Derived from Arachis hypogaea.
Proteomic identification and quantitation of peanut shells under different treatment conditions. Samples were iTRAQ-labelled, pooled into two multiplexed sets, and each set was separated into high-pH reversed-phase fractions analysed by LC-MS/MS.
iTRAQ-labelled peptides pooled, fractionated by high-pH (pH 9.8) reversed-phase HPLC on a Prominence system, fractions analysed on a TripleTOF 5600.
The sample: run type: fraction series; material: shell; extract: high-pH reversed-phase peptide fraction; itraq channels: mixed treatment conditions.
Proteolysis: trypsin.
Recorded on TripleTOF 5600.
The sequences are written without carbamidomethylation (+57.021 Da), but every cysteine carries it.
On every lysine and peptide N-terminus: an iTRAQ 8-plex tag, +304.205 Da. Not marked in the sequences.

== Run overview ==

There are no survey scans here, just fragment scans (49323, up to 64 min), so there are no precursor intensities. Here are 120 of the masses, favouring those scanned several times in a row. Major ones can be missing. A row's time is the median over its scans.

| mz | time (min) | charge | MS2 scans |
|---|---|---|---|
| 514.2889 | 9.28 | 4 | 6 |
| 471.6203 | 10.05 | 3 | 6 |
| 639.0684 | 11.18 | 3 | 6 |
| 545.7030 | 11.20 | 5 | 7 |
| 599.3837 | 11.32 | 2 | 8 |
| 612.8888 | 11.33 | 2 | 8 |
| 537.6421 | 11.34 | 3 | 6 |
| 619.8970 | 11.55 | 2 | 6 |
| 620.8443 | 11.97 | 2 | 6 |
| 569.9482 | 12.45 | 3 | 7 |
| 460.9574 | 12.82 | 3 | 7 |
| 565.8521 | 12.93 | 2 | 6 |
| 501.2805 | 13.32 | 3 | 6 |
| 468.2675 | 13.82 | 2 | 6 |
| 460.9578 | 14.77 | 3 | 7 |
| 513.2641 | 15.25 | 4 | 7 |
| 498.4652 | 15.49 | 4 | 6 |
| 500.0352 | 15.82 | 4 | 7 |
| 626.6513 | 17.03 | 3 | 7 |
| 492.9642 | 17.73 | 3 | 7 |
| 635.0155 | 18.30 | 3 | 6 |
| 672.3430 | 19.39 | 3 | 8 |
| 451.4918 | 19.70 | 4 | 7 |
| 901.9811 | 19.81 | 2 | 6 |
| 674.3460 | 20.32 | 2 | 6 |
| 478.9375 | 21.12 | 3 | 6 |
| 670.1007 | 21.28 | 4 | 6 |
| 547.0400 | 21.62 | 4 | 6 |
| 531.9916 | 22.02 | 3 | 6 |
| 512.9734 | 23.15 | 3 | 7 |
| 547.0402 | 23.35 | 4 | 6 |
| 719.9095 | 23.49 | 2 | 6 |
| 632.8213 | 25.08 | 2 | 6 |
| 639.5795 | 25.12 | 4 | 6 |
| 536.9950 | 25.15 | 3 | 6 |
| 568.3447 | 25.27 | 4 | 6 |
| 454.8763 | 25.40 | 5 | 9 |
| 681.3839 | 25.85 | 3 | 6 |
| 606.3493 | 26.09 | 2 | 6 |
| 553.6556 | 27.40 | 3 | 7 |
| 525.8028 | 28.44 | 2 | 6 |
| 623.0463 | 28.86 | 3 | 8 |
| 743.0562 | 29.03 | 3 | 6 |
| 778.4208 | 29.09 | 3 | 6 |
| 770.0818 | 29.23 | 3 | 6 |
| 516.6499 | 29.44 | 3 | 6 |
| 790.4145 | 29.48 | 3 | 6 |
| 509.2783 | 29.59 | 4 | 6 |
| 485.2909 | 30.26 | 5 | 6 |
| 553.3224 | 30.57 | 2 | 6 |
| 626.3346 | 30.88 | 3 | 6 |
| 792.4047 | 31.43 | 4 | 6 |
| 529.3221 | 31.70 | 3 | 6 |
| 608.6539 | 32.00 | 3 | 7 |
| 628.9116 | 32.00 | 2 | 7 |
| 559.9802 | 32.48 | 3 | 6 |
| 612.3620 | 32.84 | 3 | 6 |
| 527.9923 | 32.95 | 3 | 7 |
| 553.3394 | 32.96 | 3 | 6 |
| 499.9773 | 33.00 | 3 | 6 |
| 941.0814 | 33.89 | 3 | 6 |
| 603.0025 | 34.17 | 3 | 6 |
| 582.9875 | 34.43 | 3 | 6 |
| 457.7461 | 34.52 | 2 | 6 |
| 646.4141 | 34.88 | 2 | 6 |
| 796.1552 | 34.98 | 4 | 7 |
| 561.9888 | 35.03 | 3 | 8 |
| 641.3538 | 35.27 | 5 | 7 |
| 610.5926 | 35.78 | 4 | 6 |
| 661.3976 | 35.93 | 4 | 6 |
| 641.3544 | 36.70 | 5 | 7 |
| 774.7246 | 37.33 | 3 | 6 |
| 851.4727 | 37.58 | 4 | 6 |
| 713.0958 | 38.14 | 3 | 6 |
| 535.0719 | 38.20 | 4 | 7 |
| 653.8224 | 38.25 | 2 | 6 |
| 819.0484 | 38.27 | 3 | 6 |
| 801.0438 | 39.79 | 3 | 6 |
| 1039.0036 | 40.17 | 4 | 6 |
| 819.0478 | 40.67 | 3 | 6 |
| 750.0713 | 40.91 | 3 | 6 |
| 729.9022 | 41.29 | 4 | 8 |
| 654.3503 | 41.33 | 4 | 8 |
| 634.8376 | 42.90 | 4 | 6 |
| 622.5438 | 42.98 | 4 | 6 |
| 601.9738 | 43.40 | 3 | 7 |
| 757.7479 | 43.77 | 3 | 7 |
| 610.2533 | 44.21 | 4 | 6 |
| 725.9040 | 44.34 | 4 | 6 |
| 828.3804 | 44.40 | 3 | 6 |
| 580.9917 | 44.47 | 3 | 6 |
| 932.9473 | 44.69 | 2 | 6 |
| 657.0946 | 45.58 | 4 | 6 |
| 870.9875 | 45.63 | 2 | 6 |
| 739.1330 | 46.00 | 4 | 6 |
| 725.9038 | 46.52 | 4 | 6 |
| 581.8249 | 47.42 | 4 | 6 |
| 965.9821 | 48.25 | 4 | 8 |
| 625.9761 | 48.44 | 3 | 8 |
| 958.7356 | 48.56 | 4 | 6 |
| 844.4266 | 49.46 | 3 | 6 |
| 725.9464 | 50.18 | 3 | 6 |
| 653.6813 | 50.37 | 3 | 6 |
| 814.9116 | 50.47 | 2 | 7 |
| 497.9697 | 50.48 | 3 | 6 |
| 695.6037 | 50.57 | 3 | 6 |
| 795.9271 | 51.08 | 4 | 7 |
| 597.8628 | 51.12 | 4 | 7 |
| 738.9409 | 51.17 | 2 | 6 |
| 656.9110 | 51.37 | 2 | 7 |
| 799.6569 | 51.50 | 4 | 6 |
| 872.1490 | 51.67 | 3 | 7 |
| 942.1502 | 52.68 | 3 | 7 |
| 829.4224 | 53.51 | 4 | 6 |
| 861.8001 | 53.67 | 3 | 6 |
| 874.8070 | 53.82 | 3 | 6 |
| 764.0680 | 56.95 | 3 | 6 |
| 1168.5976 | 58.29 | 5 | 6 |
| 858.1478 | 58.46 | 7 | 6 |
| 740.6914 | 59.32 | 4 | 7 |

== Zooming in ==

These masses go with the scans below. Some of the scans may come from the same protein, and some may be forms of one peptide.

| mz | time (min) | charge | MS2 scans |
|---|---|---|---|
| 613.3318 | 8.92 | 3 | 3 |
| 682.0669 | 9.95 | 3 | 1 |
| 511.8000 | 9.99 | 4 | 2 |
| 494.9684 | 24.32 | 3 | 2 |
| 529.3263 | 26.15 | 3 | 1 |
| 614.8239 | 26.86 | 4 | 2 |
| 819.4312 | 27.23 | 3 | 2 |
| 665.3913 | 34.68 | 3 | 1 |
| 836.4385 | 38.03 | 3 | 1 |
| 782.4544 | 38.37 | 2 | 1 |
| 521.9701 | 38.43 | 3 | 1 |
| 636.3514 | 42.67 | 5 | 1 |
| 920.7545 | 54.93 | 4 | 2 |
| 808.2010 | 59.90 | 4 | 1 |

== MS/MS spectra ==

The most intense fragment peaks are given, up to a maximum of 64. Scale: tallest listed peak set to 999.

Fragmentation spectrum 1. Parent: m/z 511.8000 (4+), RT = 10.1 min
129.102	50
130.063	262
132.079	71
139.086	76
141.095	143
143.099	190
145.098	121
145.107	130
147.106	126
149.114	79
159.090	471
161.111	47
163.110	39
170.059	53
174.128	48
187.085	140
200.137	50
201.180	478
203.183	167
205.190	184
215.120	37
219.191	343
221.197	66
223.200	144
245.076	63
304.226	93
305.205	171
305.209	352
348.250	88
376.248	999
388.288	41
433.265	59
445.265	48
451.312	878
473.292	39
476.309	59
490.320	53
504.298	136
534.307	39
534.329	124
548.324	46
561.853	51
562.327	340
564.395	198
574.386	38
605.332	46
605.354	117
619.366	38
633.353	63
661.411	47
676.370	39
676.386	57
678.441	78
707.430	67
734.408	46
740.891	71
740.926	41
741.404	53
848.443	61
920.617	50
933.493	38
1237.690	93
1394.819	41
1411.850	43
Leading candidate: AWAGKDENIK (confidence 0.99)
From: Fructose-bisphosphate aldolase (Ahy_A06g028028, A0A445CQ94)
Identified fragments: {"159.09": "Imm-W", "245.08": "DE internal", "305.21": "cleaved tag", "348.25": "a1+", "376.25": "b1+", "451.31": "y1+", "534.33": "a2+", "561.85": "b5++", "562.33": "b2+", "564.40": "y2+", "605.35": "GKD internal", "619.37": "b6++", "661.41": "y3-NH3+", "676.39": "AGKD internal", "678.44": "y3+", "740.89": "b8++", "1394.82": "y7-NH3+", "1411.85": "y7+"}

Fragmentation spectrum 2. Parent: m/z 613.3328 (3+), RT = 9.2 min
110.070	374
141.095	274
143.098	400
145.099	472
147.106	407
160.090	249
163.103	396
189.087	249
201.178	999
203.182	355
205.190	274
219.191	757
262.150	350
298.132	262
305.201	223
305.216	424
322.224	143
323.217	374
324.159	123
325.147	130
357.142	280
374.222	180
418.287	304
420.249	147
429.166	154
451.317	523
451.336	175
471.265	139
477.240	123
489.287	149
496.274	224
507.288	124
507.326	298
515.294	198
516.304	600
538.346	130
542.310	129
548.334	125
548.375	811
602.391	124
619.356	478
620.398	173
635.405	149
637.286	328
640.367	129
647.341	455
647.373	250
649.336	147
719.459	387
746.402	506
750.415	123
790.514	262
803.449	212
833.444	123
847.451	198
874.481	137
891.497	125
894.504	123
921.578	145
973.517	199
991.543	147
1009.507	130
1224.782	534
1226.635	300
Leading candidate: PNMVTPGSDSPK (confidence 0.99)
From: Fructose-bisphosphate aldolase (Ahy_A06g028028, A0A445CQ94)
Identified fragments: {"357.14": "PGSD internal", "451.32": "y1+", "496.27": "y7++", "516.30": "b2+", "548.38": "y2+", "619.36": "a3+", "635.41": "y3+", "647.34": "b3+", "750.42": "y4+", "847.45": "b5+", "973.52": "y7-H2O+", "991.54": "y7+"}

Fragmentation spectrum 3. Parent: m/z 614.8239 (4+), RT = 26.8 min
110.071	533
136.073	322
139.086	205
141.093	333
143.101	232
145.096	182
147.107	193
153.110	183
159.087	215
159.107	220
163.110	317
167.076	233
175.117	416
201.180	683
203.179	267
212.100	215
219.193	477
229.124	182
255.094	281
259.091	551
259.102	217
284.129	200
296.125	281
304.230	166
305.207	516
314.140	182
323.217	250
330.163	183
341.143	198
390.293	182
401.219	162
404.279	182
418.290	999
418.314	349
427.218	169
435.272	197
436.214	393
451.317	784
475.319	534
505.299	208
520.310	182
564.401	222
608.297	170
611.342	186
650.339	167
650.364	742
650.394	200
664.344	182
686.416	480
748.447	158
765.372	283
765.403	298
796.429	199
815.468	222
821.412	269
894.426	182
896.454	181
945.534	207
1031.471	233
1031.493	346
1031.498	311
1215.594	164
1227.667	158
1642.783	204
Leading candidate: IGPNEPSELAIHEN[Deamidated]AYGLAR (confidence 0.99)
From: Fructose-bisphosphate aldolase (Ahy_A06g028028, A0A445CQ94)
Identified fragments: {"110.07": "Imm-H", "136.07": "Imm-Y", "175.12": "y1+", "341.14": "PNE internal", "418.29": "b1+", "427.22": "PSEL internal", "435.27": "LAIH internal", "475.32": "b2+", "611.34": "PSELAI internal", "650.36": "y6+", "686.42": "b4+", "765.40": "y7+", "815.47": "b5+", "821.41": "y15++", "894.43": "y8+", "1031.49": "y9+", "1215.59": "y11+"}

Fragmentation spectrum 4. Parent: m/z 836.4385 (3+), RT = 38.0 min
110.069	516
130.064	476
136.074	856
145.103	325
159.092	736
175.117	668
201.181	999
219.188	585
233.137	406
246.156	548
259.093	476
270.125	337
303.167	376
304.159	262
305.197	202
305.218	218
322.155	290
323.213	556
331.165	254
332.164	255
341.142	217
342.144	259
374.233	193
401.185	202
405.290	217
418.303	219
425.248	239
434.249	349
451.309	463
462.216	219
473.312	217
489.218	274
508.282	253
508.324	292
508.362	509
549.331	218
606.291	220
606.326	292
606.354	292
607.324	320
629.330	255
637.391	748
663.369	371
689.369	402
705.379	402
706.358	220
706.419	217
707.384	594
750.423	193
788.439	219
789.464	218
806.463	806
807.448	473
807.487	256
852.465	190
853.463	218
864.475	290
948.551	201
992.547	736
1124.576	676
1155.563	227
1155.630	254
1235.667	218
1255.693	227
Leading candidate: SVDTVWYVEPNEFEGK (confidence 0.90)
From: starch synthase (Ahy_B01g055947, A0A445AXM5)
Identified fragments: {"136.07": "Imm-Y", "159.09": "Imm-W", "246.16": "y2-NH3++", "305.22": "cleaved tag", "473.31": "b2-H2O+", "606.35": "b3+", "637.39": "y3+", "689.37": "b4-H2O+", "707.38": "b4+", "788.44": "b5-H2O+", "806.46": "b5+", "992.55": "b6+", "1124.58": "y7+", "1155.63": "b7+"}

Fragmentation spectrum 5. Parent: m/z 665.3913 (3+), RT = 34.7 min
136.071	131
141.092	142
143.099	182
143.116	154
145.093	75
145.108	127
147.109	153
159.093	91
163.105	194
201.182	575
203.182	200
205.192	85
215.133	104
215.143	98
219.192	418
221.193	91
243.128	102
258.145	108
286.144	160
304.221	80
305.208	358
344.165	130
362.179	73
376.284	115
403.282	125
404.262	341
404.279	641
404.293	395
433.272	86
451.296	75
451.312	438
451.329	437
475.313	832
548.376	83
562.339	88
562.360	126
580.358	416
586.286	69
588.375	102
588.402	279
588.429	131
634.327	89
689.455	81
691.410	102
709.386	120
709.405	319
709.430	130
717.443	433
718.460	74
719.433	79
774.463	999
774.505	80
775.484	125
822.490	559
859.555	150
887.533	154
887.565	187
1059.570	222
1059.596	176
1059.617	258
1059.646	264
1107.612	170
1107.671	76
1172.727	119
Leading candidate: VALEGIN[Deamidated]GILEEK (confidence 0.98)
From: Acetolactate synthase (Ahy_A08g041222, A0A445C208)
Identified fragments: {"376.28": "a1+", "404.28": "b1+", "451.31": "y1+", "475.31": "b2+", "580.36": "y2+", "588.40": "b3+", "709.41": "y3+", "717.44": "b4+", "774.46": "b5+", "822.49": "y4+", "1059.60": "b8+", "1107.61": "y7+"}

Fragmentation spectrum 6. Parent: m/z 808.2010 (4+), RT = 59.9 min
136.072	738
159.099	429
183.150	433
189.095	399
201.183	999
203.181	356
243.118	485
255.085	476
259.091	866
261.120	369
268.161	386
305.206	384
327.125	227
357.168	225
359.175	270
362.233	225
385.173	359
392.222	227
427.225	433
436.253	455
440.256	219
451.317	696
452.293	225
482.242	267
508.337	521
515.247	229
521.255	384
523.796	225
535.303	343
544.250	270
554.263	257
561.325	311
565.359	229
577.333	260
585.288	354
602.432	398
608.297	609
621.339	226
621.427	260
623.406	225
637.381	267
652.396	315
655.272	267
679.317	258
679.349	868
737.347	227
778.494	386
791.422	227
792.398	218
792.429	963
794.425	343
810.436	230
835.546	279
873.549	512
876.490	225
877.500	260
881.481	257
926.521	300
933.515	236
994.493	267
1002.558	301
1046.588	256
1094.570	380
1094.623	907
Leading candidate: MGN[Deamidated]ALPLTDMPLGTAIHNIEITLGK (confidence 0.90)
From: Large ribosomal subunit protein uL2c (rpl2, A0A191UJD3)
Identified fragments: {"436.25": "b1+", "451.32": "y1+", "508.34": "y2+", "608.30": "b3+", "621.43": "y3+", "679.35": "b4+", "792.43": "b5+", "835.55": "y5+", "1002.56": "b7+"}

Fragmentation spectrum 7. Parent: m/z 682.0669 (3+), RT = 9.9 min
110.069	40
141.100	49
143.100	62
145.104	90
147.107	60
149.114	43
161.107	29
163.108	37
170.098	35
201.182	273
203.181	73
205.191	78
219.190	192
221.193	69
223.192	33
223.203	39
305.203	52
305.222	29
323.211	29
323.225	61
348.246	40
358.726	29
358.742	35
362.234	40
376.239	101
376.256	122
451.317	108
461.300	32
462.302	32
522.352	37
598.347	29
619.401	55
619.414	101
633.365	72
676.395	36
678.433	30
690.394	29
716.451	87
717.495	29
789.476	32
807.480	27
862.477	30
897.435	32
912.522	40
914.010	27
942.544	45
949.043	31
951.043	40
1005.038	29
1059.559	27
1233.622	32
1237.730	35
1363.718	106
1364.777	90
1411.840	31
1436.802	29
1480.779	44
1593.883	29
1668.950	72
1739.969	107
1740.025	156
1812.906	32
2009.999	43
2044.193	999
The same neutral mass as scan 1, in a different charge state and at about the same time. Shared peaks include scan 1's b1+, y1+, y3+ and y7+.
Leading candidate: AWAGKDENIK (confidence 0.90)
From: Fructose-bisphosphate aldolase (Ahy_A06g028028, A0A445CQ94)
Identified fragments: {"376.26": "b1+", "451.32": "y1+", "633.37": "b3+", "676.40": "precursor-NH3+++", "678.43": "y3+", "690.39": "b4+", "789.48": "y4-H2O+", "807.48": "y4+", "1237.73": "b6+", "1411.84": "y7+", "1480.78": "b8+", "1593.88": "b9+", "1668.95": "y9+", "2044.19": "precursor+"}

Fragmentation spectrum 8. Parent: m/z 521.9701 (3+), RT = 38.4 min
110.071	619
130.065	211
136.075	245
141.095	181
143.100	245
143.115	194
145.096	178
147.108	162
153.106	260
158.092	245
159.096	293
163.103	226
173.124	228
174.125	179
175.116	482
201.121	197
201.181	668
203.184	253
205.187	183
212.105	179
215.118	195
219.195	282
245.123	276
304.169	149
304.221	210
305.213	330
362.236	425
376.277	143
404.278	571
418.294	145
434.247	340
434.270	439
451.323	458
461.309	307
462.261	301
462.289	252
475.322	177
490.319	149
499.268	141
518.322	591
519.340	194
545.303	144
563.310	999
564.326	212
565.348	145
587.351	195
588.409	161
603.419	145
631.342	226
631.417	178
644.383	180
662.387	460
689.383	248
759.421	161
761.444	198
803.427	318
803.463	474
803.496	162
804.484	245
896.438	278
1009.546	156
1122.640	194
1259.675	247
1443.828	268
Leading candidate: VGGLGDVVTSLSR (confidence 0.99)
From: starch synthase (Ahy_B01g055947, A0A445AXM5)
Identified fragments: {"158.09": "y1-NH3+", "175.12": "y1+", "245.12": "y2-NH3+", "305.21": "cleaved tag", "376.28": "a1+", "404.28": "b1+", "461.31": "b2+", "462.26": "y4+", "490.32": "a3+", "518.32": "b3+", "545.30": "y5-H2O+", "563.31": "y5+", "631.42": "b4+", "644.38": "y6-H2O+", "662.39": "y6+", "761.44": "y7+", "803.46": "b6+"}

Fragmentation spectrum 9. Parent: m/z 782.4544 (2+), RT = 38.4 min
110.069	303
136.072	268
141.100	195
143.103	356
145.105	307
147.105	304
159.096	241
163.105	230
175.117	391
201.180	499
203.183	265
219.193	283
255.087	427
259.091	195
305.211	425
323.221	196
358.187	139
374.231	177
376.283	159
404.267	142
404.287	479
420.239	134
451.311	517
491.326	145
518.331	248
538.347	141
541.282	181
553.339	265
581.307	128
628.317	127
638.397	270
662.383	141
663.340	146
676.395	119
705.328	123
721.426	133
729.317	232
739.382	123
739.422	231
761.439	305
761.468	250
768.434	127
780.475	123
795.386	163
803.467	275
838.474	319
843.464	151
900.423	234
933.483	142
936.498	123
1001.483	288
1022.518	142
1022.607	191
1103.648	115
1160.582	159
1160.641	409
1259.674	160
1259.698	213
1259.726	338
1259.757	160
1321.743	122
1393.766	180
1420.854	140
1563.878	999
Same neutral mass as scan 8, at another charge and at about the same time. The peaks in common include scan 8's b1+, b3+, b6+, y1+, y6+ and y7+.
Leading candidate: VGGLGDVVTSLSR (confidence 0.99)
From: starch synthase (Ahy_B01g055947, A0A445AXM5)
Identified fragments: {"175.12": "y1+", "376.28": "a1+", "404.29": "b1+", "518.33": "b3+", "662.38": "y6+", "761.44": "y7+", "803.47": "b6+", "933.48": "y9+", "1160.64": "y12+"}

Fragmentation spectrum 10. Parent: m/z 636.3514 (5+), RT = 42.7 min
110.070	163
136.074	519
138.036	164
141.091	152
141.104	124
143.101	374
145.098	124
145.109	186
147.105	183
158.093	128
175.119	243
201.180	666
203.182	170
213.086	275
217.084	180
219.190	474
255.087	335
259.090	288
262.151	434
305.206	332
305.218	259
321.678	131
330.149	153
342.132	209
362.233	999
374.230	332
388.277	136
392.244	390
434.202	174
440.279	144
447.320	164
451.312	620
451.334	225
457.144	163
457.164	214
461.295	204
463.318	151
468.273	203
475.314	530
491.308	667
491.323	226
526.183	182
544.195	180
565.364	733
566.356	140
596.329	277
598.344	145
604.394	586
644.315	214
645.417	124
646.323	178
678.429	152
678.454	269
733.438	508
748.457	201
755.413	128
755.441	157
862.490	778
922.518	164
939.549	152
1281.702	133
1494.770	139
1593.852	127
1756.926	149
Leading candidate: SVIEEFSSEVKPDEDSILNK (confidence 0.90)
From: 3-hydroxyisobutyryl-CoA hydrolase (Ahy_A10g050669, A0A445BA00)
Identified fragments: {"342.13": "PDE internal", "392.24": "b1+", "451.31": "y1+", "463.32": "a2+", "491.31": "b2+", "565.36": "y2+", "604.39": "b3+", "678.45": "y3+", "733.44": "b4+", "862.49": "b5+", "922.52": "b11++"}

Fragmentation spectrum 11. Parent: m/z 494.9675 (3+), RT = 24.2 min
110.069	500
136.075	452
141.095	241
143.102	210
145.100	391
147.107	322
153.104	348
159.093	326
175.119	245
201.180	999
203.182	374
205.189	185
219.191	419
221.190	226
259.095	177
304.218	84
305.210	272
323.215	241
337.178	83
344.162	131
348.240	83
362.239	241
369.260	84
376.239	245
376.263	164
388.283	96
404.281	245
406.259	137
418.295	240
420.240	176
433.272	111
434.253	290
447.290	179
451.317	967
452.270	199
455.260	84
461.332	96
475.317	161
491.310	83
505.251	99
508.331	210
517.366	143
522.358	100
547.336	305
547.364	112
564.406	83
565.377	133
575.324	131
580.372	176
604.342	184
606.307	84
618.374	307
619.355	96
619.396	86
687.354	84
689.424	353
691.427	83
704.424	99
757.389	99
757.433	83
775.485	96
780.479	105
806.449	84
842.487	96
Leading candidate: EIAAAEAAK isolated at M+1 (confidence 0.55) / LEERAEK (confidence 0.10) / ELAALTEK (confidence 0.10)
More than one peptide fits the precursor and some of the fragments.
Identified fragments for the first candidate: {"305.21": "cleaved tag", "406.26": "a1+", "434.25": "b1+", "451.32": "y1+", "522.36": "y2+", "547.34": "b2+", "618.37": "b3+", "704.42": "y4-H2O+"}

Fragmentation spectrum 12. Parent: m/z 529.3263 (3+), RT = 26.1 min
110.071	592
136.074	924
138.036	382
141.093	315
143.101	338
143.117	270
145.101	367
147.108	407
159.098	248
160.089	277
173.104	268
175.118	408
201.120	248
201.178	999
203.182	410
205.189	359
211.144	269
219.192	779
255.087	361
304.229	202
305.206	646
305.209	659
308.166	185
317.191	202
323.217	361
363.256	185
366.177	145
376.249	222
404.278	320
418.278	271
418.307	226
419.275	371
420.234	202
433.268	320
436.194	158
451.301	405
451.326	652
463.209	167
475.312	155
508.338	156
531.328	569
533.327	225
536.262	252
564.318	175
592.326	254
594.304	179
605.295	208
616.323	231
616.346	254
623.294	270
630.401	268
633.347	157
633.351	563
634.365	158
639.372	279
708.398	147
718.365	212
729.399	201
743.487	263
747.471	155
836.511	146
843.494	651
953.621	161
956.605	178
Leading candidate: RGDLPLVGVISR (confidence 0.90)
From: starch synthase (Ahy_B01g055947, A0A445AXM5)
Identified fragments: {"175.12": "y1+", "317.19": "b3++", "531.33": "y5+", "616.35": "b3-NH3+", "630.40": "y6+", "633.35": "b3+", "743.49": "y7+", "843.49": "b5+", "953.62": "y9+", "956.61": "b6+"}

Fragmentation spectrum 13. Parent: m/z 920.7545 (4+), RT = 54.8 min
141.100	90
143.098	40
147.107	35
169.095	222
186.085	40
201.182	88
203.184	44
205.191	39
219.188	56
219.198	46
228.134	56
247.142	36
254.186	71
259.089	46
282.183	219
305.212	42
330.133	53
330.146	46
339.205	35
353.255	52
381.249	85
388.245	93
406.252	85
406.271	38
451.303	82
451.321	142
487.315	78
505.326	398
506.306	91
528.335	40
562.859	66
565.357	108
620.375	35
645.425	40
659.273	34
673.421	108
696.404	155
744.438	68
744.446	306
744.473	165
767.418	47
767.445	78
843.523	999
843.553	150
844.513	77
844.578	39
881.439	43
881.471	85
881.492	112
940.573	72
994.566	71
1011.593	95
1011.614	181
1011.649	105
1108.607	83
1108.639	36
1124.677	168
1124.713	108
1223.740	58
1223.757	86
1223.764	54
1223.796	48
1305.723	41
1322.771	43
Leading candidate: TVPAAVPAIVFLSGGQSEEEATLNLNAMNK (confidence 0.99)
From: Fructose-bisphosphate aldolase (Ahy_A06g028028, A0A445CQ94)
Identified fragments: {"228.13": "LN internal", "247.14": "VF internal", "282.18": "PAI internal", "305.21": "cleaved tag", "339.21": "VPAA internal", "381.25": "VPAI internal", "451.32": "y1+", "487.32": "b2-H2O+", "505.33": "b2+", "565.36": "y2+", "645.43": "a4+", "673.42": "b4+", "696.40": "y3+", "744.45": "b5+", "767.45": "y4+", "843.52": "b6+", "881.49": "y5+", "940.57": "b7+", "994.57": "y6+", "1011.61": "b8+", "1108.61": "y7+", "1124.71": "b9+", "1223.76": "b10+", "1305.72": "y9-NH3+"}

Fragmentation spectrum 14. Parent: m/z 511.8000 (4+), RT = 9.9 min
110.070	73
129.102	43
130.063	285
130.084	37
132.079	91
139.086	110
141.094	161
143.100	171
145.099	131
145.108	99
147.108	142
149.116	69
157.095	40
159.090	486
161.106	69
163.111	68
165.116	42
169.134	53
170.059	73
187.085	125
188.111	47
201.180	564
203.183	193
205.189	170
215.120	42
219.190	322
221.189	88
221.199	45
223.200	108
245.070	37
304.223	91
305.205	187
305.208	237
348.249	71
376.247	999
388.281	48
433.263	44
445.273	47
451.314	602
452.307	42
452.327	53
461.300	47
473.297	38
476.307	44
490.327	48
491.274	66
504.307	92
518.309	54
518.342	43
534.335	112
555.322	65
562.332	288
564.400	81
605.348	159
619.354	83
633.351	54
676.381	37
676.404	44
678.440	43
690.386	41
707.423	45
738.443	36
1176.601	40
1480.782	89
The same precursor as scan 1 and at about the same time. Recurring here: that scan's b1+, b2+, b6++, y1+, y2+ and y3+.
Leading candidate: AWAGKDENIK (confidence 0.99)
From: Fructose-bisphosphate aldolase (Ahy_A06g028028, A0A445CQ94)
Identified fragments: {"159.09": "Imm-W", "348.25": "a1+", "376.25": "b1+", "451.31": "y1+", "534.34": "a2+", "562.33": "b2+", "564.40": "y2+", "605.35": "GKD internal", "619.35": "b6++", "633.35": "b3+", "678.44": "y3+", "690.39": "b4+", "1480.78": "b8+"}

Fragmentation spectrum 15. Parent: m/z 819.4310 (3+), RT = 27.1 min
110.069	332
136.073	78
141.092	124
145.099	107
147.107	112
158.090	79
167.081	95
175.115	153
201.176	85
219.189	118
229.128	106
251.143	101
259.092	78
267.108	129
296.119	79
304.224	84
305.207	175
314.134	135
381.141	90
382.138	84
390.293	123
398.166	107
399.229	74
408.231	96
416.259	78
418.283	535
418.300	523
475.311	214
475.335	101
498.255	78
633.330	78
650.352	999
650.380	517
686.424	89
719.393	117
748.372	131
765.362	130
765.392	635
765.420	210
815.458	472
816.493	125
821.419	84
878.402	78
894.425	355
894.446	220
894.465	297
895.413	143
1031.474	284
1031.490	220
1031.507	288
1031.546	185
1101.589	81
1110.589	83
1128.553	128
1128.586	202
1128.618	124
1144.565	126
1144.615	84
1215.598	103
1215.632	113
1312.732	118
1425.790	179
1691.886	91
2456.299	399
The same neutral mass as scan 3, at another charge and at about the same time. Shared peaks include that scan's b4+, b5+, y6+, y7+, y8+, y9+, y11+ and y15++.
Leading candidate: IGPNEPSELAIHEN[Deamidated]AYGLAR (confidence 0.99)
From: Fructose-bisphosphate aldolase (Ahy_A06g028028, A0A445CQ94)
Identified fragments: {"110.07": "Imm-H", "136.07": "Imm-Y", "158.09": "y1-NH3+", "229.13": "y2-NH3+", "267.11": "HE internal", "314.13": "EPS internal", "382.14": "HEN[Deamidated] internal", "398.17": "GPNE internal", "399.23": "y4-NH3+", "416.26": "y4+", "418.30": "b1+", "475.31": "b2+", "498.26": "PSELA internal", "633.33": "y6-NH3+", "650.35": "y6+", "686.42": "b4+", "748.37": "y7-NH3+", "765.39": "y7+", "815.46": "b5+", "821.42": "y15++", "894.43": "y8+", "1031.49": "y9+", "1110.59": "b8-H2O+", "1128.59": "b8+", "1144.57": "y10+", "1215.60": "y11+", "1425.79": "b11+", "1691.89": "b13+"}

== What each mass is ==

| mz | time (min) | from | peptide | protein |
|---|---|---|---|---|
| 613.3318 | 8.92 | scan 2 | PNMVTPGSDSPK | Fructose-bisphosphate aldolase (A0A445CQ94) |
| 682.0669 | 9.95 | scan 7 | AWAGKDENIK | Fructose-bisphosphate aldolase (A0A445CQ94) |
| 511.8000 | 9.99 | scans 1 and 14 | AWAGKDENIK | Fructose-bisphosphate aldolase (A0A445CQ94) |
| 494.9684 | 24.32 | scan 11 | EIAAAEAAK isolated at M+1 (uncertain) | - |
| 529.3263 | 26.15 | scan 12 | RGDLPLVGVISR | starch synthase (A0A445AXM5) |
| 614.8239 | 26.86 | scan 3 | IGPNEPSELAIHEN[Deamidated]AYGLAR | Fructose-bisphosphate aldolase (A0A445CQ94) |
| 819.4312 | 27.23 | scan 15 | IGPNEPSELAIHEN[Deamidated]AYGLAR | Fructose-bisphosphate aldolase (A0A445CQ94) |
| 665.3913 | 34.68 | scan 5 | VALEGIN[Deamidated]GILEEK | Acetolactate synthase (A0A445C208) |
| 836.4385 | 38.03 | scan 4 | SVDTVWYVEPNEFEGK | starch synthase (A0A445AXM5) |
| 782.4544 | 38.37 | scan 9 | VGGLGDVVTSLSR | starch synthase (A0A445AXM5) |
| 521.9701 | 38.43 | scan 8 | VGGLGDVVTSLSR | starch synthase (A0A445AXM5) |
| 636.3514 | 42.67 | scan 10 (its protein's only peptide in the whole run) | SVIEEFSSEVKPDEDSILNK | 3-hydroxyisobutyryl-CoA hydrolase (A0A445BA00) (rests on one peptide) |
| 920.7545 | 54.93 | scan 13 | TVPAAVPAIVFLSGGQSEEEATLNLNAMNK | Fructose-bisphosphate aldolase (A0A445CQ94) |
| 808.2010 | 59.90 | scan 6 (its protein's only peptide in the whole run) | MGN[Deamidated]ALPLTDMPLGTAIHNIEITLGK | rpl2 (rests on one peptide) |

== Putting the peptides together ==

- Scans 1, 2, 3, 7, 13, 14 and 15: 4 peptides of Fructose-bisphosphate aldolase (Ahy_A06g028028, A0A445CQ94). These scans cover residues 149-168, 226-237, 254-283 and 307-316 of its 358 residues.
- Scans 4, 8, 9 and 12: 3 peptides of starch synthase (Ahy_B01g055947, A0A445AXM5). These scans cover residues 390-405, 680-692 and 914-925 of its 1122 residues.